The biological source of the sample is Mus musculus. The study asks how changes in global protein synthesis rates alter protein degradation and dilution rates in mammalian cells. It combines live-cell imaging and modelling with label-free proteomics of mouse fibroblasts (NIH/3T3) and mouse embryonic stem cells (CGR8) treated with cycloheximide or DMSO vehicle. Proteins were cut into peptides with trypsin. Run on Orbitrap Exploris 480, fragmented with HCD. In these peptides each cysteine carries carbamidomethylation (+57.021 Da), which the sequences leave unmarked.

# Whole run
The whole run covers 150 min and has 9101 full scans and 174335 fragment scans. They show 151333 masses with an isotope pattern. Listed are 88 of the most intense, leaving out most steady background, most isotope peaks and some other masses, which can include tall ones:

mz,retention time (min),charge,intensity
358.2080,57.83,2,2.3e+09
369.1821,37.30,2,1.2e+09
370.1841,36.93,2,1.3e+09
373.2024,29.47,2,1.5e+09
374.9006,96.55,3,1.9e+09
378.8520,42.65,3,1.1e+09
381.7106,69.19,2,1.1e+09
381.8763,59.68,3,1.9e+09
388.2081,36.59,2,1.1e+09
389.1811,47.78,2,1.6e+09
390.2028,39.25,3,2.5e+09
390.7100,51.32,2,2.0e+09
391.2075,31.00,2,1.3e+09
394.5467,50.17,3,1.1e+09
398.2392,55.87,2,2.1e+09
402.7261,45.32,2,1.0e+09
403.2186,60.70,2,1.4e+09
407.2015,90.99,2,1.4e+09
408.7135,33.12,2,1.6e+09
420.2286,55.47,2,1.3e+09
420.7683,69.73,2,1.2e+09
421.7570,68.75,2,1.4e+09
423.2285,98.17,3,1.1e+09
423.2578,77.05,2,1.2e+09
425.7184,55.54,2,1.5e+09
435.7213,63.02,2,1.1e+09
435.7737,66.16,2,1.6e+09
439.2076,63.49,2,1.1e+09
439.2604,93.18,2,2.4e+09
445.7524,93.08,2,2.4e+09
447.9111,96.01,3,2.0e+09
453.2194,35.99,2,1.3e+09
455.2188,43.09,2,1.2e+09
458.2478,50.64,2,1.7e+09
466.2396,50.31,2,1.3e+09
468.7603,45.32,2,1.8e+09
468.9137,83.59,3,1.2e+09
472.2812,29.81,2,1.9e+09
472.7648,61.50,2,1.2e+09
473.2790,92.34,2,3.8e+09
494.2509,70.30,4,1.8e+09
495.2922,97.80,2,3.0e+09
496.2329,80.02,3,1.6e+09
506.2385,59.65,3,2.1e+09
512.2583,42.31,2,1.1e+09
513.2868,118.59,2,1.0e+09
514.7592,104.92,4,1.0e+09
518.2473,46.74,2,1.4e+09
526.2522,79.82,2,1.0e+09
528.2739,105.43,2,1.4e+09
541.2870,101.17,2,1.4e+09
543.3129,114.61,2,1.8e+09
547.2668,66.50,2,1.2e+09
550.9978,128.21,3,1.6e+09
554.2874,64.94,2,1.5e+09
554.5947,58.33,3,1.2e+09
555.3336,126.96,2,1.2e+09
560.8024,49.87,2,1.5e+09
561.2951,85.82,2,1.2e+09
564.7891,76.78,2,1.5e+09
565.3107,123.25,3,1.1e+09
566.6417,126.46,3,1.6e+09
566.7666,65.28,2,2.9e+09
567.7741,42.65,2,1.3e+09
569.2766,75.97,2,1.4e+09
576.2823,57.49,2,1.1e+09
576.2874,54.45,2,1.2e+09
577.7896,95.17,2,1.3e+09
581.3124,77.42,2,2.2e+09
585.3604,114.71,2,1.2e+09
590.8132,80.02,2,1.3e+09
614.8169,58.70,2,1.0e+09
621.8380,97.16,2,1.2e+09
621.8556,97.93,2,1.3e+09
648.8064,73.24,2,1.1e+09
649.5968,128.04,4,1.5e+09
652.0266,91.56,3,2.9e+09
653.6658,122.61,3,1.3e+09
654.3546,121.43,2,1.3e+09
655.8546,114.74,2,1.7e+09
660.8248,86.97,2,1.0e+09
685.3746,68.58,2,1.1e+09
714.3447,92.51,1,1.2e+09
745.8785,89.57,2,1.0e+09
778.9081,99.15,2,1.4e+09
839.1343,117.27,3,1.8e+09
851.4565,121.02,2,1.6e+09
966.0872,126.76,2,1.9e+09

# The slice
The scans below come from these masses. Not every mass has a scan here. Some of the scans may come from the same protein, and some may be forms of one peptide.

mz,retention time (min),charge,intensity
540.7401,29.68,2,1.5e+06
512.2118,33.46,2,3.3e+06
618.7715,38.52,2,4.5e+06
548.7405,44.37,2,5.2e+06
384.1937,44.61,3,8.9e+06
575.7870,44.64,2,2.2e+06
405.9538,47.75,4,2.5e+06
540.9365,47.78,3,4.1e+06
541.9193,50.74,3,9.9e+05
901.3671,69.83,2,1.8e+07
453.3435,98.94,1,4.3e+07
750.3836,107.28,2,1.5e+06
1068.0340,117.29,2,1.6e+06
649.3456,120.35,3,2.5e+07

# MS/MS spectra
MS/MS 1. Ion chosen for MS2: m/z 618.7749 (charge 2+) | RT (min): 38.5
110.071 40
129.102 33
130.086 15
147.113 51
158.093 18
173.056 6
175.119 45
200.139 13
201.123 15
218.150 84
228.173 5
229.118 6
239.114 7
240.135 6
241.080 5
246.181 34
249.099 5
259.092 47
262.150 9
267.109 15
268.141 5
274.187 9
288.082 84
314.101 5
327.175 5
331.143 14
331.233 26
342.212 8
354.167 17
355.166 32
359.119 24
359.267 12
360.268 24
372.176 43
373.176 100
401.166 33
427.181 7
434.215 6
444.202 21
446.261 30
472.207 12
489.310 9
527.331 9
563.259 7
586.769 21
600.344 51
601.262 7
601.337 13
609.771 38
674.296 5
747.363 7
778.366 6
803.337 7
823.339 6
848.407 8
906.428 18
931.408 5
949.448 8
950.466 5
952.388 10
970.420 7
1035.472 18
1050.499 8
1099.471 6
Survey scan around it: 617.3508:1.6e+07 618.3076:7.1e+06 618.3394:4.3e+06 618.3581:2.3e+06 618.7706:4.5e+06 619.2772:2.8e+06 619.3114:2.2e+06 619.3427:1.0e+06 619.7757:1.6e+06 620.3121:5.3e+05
First choice: QREMEEQMR
Reliability: 90%
Runners-up: n/a
Protein: Splicing factor, proline- and glutamine-rich (Sfpq, Q8VIJ6)
Annotated peaks: 158.093 y1-NH3, 175.119 y1, 268.141 b2-NH3, 434.215 y3, 563.259 y4, 609.771 parent-H2O(2+), 674.296 b5, 803.337 b6, 823.339 y6, 931.408 b7, 952.388 y7

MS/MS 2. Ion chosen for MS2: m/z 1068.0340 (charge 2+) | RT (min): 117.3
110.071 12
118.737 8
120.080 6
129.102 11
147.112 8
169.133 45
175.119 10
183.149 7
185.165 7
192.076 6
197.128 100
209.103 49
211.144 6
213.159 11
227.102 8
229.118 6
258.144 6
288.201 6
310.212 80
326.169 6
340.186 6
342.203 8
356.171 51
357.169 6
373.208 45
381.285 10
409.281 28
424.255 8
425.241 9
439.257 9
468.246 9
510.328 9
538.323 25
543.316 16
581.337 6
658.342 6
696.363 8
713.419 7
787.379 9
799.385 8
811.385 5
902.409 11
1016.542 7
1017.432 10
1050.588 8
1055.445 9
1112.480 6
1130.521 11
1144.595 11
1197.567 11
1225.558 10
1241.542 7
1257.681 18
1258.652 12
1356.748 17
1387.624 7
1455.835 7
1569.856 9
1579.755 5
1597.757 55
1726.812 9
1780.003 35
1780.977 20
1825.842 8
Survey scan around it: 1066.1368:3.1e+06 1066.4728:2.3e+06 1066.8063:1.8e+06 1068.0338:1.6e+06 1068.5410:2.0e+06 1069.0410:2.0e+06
First choice: PVIVEPLEQLDDEDGLPEK
Reliability: 99%
Runners-up: n/a
Protein: Splicing factor, proline- and glutamine-rich (Sfpq, Q8VIJ6)
Annotated peaks: 129.102 y1-H2O, 147.112 y1, 169.133 a2, 183.149 internal PL-CO, 185.165 internal VI-CO, 197.128 b2, 211.144 internal PL, 213.159 internal VI, 227.102 internal EP, 229.118 internal VE, 258.144 y2-H2O, 310.212 b3, 326.169 internal VEP, 340.186 internal EPL, 342.203 internal IVE, 373.208 y3, 381.285 a4, 409.281 b4, 439.257 internal IVEP, 468.246 internal PLEQ, 510.328 a5, 538.323 b5, 543.316 y5, 658.342 y6, 787.379 y7, 799.385 y14(2+), 902.409 y8, 1017.432 y9, 1130.521 y10, 1241.542 y11-NH3, 1387.624 y12, 1579.755 y14-H2O, 1597.757 y14, 1726.812 y15

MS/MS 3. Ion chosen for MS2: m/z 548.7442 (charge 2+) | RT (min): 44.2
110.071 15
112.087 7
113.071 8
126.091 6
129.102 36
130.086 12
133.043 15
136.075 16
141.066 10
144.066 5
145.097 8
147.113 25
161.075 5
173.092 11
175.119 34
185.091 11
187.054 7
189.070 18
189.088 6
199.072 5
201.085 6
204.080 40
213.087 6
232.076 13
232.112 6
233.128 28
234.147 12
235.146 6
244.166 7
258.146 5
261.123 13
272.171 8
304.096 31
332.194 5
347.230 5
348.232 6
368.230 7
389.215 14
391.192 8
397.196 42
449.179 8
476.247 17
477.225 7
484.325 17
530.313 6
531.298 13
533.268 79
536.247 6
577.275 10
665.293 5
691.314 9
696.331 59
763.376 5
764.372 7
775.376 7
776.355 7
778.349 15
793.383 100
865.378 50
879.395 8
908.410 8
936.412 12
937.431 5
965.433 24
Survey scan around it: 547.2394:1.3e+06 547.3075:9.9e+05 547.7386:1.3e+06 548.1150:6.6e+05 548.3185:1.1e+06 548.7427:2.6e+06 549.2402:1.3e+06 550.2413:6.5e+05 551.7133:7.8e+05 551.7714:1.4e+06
First choice: MGDPYGSGGQK
Reliability: 90%
Runners-up: n/a
Protein: Splicing factor, proline- and glutamine-rich (Sfpq, Q8VIJ6)
Annotated peaks: 129.102 y1-H2O, 130.086 y1-NH3, 136.075 Imm-Y, 147.113 y1, 161.075 a2, 185.091 internal DP-CO, 189.070 b2, 213.087 internal DP, 233.128 internal PY-CO, 258.146 y2-NH3, 261.123 internal PY, 304.096 b3, 332.194 y3, 389.215 y4, 397.196 y8(2+), 476.247 y5, 533.268 y6, 696.331 y7, 775.376 y8-H2O, 776.355 y8-NH3, 793.383 y8, 908.410 y9, 965.433 y10

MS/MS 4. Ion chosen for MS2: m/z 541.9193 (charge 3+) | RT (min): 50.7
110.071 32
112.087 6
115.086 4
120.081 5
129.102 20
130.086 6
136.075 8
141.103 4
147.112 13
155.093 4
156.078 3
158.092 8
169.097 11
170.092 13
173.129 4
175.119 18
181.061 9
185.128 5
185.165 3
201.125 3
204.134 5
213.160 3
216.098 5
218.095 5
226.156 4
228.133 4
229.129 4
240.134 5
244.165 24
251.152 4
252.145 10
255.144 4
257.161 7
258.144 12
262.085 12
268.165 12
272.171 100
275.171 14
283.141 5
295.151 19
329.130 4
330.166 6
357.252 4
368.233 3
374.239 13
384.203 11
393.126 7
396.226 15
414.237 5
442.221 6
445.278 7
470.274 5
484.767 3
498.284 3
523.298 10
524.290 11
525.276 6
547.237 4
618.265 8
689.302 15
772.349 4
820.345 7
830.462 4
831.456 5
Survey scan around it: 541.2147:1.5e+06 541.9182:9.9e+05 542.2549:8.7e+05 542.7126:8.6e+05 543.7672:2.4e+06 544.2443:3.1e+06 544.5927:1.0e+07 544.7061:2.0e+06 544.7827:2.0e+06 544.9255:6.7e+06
First choice: ISCYSHASSADIGQK
Reliability: 90%
Runners-up: n/a
Protein: DNA polymerase kappa (Polk, Q9QUG2)
Annotated peaks: 110.071 Imm-H, 129.102 y1-H2O, 130.086 y1-NH3, 136.075 Imm-Y, 147.112 y1, 173.129 a2, 201.125 b2, 257.161 y2-H2O, 258.144 y2-NH3, 275.171 y2, 445.278 y4
Probably co-isolated: NM[+15.9949]MAACDPR (2+), giving 175.119 y1, 262.085 b2, 272.171 y2, 393.126 b3, 618.265 y5, 689.302 y6, 820.345 y7

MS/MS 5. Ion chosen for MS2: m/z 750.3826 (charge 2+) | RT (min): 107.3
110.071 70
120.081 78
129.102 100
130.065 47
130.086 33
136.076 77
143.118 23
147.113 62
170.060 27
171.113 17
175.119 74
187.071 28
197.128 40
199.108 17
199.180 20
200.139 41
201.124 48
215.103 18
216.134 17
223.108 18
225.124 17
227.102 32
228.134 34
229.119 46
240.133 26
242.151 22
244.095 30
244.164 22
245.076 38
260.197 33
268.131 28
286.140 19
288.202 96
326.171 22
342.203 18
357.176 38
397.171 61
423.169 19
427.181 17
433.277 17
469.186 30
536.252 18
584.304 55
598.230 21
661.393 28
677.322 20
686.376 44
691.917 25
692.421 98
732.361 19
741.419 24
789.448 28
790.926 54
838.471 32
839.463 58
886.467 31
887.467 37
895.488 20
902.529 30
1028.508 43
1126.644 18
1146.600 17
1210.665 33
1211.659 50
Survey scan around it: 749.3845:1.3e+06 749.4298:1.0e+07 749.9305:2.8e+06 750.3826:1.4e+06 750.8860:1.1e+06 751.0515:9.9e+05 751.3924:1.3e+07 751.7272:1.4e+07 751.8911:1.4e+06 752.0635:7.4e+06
First choice: [-17.0265]-QLEDELQDLASKK
Reliability: 99%
Runners-up: n/a
Protein: Serine/threonine-protein kinase MRCK beta (Cdc42bpb, Q7TT50)
Annotated peaks: 129.102 y1-H2O, 130.086 y1-NH3, 147.113 y1, 197.128 a2, 225.124 b2, 326.171 a3, 433.277 y4, 469.186 b4, 598.230 b5, 661.393 y6, 677.322 b12(2+), 789.448 y7, 902.529 y8, 1146.600 y10

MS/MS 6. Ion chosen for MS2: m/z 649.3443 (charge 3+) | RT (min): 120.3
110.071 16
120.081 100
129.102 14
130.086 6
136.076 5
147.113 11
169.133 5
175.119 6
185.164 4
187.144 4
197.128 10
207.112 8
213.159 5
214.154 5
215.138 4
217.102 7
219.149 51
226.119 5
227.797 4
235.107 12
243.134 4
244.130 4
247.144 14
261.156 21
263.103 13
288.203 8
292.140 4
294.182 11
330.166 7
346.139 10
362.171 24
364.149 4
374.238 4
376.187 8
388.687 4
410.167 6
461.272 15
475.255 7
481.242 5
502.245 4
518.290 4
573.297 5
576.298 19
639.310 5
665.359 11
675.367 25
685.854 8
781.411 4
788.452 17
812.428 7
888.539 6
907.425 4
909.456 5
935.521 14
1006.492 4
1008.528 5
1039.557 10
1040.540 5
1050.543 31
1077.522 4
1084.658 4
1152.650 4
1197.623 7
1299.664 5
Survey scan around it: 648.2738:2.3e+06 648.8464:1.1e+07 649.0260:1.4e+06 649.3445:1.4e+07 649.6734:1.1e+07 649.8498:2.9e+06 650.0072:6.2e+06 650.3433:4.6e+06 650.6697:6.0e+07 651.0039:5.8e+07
First choice: FSELVAPGHVQWMAVFK
Reliability: 90%
Runners-up: n/a
Protein: Serine/threonine-protein kinase MRCK beta (Cdc42bpb, Q7TT50)
Annotated peaks: 110.071 Imm-H, 120.081 Imm-F, 129.102 y1-H2O, 130.086 y1-NH3, 147.113 y1, 197.128 y3(2+), 207.112 a2, 226.119 internal APG, 235.107 b2, 292.140 internal PGH, 294.182 y2, 330.166 internal SEL, 346.139 b3-H2O, 364.149 b3, 573.297 y9(2+), 576.298 b5, 685.854 y12(2+), 781.411 y6, 909.456 y7, 1008.528 y8, 1299.664 y11

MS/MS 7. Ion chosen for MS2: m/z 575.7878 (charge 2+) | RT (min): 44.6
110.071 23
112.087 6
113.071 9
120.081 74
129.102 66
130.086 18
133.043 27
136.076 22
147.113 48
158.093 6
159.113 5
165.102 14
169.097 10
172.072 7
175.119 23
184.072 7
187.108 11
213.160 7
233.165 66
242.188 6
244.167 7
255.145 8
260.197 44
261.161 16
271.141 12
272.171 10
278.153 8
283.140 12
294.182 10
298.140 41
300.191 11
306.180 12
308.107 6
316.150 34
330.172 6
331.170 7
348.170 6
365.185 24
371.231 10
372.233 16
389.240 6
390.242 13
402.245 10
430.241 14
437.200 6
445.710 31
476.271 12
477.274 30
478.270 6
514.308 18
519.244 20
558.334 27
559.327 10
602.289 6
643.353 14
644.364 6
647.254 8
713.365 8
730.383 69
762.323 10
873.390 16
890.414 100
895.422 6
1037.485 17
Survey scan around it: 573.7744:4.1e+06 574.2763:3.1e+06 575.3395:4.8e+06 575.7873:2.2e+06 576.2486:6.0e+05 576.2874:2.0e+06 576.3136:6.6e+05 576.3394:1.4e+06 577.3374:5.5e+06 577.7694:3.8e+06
First choice: LFCSENRPK
Reliability: 99%
Runners-up: n/a
Protein: High mobility group protein B2 (Hmgb2, P30681)
Annotated peaks: 112.087 Imm-R-NH3, 120.081 Imm-F, 129.102 y1-H2O, 130.086 y1-NH3, 133.043 Imm-C(cam), 147.113 y1, 233.165 a2, 244.167 y2, 261.161 b2, 308.107 internal FC, 437.200 y7-NH3(2+), 445.710 y7(2+), 514.308 y4, 519.244 y8(2+), 643.353 y5, 730.383 y6, 873.390 y7-NH3, 890.414 y7, 1037.485 y8

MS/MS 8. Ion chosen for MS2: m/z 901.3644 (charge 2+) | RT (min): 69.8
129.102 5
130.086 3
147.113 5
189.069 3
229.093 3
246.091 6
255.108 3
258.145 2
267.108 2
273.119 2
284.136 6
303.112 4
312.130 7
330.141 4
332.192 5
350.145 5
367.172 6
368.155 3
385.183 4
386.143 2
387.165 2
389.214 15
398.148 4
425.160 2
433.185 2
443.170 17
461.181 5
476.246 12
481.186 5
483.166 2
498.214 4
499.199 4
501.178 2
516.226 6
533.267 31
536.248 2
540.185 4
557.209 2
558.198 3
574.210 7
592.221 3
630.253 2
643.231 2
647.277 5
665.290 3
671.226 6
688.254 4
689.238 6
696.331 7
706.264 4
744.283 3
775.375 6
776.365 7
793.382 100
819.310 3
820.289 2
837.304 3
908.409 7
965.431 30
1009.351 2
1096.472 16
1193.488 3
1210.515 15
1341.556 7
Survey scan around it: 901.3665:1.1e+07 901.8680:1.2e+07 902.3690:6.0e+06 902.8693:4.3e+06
Against scan 3, the neutral mass is about 705.24 Da heavier. Shared peaks include scan 3's y3, y4, y5, y6, y7, y8, y9 and y10. Shifted by that mass: scan 3's b3 to 1009.351 (b11 here).
First choice: MGGGGTMNMGDPYGSGGQK
Reliability: 99%
Runners-up: n/a
Protein: Splicing factor, proline- and glutamine-rich (Sfpq, Q8VIJ6)
Annotated peaks: 129.102 y1-H2O, 130.086 y1-NH3, 147.113 y1, 189.069 b2, 229.093 internal GGGG, 246.091 b3, 258.145 y2-NH3, 273.119 internal GGGT, 303.112 b4, 330.141 internal SGGQ, 332.192 y3, 389.214 y4, 433.185 a6, 443.170 b6-H2O, 461.181 b6, 476.246 y5, 533.267 y6, 574.210 b7-H2O, 592.221 b7, 688.254 b8-H2O, 689.238 b8-NH3, 696.331 y7, 706.264 b8, 775.375 y8-H2O, 793.382 y8, 837.304 b9, 908.409 y9, 965.431 y10, 1009.351 b11, 1096.472 y11, 1193.488 y12-NH3, 1210.515 y12, 1341.556 y13

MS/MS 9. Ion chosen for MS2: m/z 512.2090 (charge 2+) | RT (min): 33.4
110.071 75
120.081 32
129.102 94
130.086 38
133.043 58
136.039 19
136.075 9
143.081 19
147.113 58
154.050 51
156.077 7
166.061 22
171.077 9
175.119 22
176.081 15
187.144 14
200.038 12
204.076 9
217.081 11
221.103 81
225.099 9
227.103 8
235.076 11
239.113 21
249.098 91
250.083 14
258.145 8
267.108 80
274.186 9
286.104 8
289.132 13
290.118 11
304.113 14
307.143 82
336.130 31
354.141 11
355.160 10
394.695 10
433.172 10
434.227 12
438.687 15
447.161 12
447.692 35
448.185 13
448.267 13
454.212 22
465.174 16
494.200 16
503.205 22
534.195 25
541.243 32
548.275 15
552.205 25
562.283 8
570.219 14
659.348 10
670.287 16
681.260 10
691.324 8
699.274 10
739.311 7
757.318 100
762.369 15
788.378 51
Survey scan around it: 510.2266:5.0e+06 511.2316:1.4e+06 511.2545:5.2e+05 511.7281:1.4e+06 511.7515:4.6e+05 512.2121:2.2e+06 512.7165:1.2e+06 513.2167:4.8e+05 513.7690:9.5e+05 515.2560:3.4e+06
First choice: EHSESFCK
Reliability: 90%
Runners-up: n/a
Protein: Serine/threonine-protein kinase MRCK beta (Cdc42bpb, Q7TT50)
Annotated peaks: 110.071 Imm-H, 120.081 Imm-F, 129.102 y1-H2O, 130.086 y1-NH3, 133.043 Imm-C(cam), 147.113 y1, 217.081 internal SE, 225.099 internal HS, 239.113 a2, 249.098 b2-H2O, 267.108 b2, 286.104 internal SES-H2O, 289.132 y2-H2O, 290.118 y2-NH3, 304.113 internal SES, 307.143 y2, 336.130 b3-H2O, 354.141 b3, 438.687 y7-H2O(2+), 447.692 y7(2+), 454.212 y3, 465.174 b4-H2O, 503.205 parent-H2O(2+), 541.243 y4, 552.205 b5-H2O, 570.219 b5, 670.287 y5, 699.274 b6-H2O, 739.311 y6-H2O, 757.318 y6

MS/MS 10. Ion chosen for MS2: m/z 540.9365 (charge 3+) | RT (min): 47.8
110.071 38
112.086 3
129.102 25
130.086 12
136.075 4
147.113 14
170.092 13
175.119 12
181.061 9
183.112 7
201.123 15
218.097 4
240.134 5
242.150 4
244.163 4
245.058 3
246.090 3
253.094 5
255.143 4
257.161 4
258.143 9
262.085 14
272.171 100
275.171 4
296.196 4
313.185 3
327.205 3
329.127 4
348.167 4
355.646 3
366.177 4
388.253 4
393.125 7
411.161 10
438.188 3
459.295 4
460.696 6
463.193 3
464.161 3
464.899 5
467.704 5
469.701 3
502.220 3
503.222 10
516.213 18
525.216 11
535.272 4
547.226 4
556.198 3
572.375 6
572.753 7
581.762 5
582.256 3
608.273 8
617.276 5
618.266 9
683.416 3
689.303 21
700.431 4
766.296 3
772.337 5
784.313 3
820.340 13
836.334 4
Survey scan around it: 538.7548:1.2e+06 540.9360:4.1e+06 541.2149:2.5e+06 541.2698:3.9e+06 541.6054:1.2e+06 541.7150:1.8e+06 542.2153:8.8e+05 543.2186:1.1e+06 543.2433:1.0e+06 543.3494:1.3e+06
First choice: EVHDSESHQLALQK
Reliability: 99%
Runners-up: n/a
Protein: Serine/threonine-protein kinase MRCK beta (Cdc42bpb, Q7TT50)
Annotated peaks: 110.071 Imm-H, 129.102 y1-H2O, 130.086 y1-NH3, 147.113 y1, 201.123 a2, 257.161 y2-H2O, 258.143 y2-NH3, 275.171 y2, 313.185 internal QLA, 348.167 b3-H2O, 366.177 b3, 388.253 y3, 459.295 y4, 463.193 b4-H2O, 464.899 y12(3+), 516.213 b9-H2O(2+), 525.216 b9(2+), 572.375 y5, 572.753 b10-H2O(2+), 581.762 b10(2+), 608.273 b11-H2O(2+), 617.276 b11(2+), 700.431 y6, 766.296 b7-H2O, 784.313 b7
Probably co-isolated: NM[+15.9949]MAACDPR (2+), giving 175.119 y1, 262.085 b2, 272.171 y2, 393.125 b3, 464.161 b4, 547.226 y4, 618.266 y5, 689.303 y6, 820.340 y7

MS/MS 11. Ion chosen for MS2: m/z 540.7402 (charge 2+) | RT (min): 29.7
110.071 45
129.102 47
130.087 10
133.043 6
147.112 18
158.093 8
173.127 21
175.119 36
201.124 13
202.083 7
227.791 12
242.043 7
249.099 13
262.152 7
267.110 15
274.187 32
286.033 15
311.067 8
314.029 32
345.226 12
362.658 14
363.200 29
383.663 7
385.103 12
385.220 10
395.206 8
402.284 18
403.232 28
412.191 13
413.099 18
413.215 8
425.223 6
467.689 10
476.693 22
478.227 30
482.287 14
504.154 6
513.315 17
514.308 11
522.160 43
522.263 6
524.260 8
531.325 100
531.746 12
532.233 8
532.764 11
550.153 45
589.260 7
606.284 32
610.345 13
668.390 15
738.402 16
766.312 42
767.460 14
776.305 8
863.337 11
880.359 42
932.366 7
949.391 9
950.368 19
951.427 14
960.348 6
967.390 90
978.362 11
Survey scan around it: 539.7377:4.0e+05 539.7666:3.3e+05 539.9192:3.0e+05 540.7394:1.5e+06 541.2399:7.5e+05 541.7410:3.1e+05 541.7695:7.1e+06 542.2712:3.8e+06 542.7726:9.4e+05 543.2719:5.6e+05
First choice: ISNCQDTSR
Reliability: 99%
Runners-up: n/a
Protein: DNA polymerase kappa (Polk, Q9QUG2)
Annotated peaks: 133.043 Imm-C(cam), 158.093 y1-NH3, 173.127 a2, 175.119 y1, 201.124 b2, 262.152 y2, 363.200 y3, 383.663 y6(2+), 478.227 y4, 532.233 parent-NH3(2+), 589.260 y5-NH3, 606.284 y5, 766.312 y6, 863.337 y7-NH3, 880.359 y7, 950.368 y8-NH3, 967.390 y8

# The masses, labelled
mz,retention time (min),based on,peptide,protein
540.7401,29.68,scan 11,ISNCQDTSR,Polk
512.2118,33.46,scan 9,EHSESFCK,Cdc42bpb
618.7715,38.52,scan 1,QREMEEQMR,Sfpq
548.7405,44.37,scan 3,MGDPYGSGGQK,Sfpq
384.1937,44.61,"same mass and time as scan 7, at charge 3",LFCSENRPK,Hmgb2
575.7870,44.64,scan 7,LFCSENRPK,Hmgb2
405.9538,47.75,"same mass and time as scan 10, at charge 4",EVHDSESHQLALQK,Cdc42bpb
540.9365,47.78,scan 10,EVHDSESHQLALQK,Cdc42bpb
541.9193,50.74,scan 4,ISCYSHASSADIGQK,Polk
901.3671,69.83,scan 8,MGGGGTMNMGDPYGSGGQK,Sfpq
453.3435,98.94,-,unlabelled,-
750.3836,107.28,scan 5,[-17.0265]-QLEDELQDLASKK,Cdc42bpb
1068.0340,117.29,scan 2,PVIVEPLEQLDDEDGLPEK,Sfpq
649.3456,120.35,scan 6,FSELVAPGHVQWMAVFK,Cdc42bpb

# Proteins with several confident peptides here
- Scans 1, 2, 3 and 8: 4 peptides of Splicing factor, proline- and glutamine-rich (Sfpq, Q8VIJ6). These scans cover residues 436-454, 574-582 and 604-622 of its 699 residues.
- Scans 4 and 11: 2 peptides of DNA polymerase kappa (Polk, Q9QUG2). These scans cover residues 575-583 and 656-670 of its 852 residues.
- Scans 5, 6, 9 and 10: 4 peptides of Serine/threonine-protein kinase MRCK beta (Cdc42bpb, Q7TT50). These scans cover residues 648-655, 718-731, 796-808 and 1369-1385 of its 1713 residues.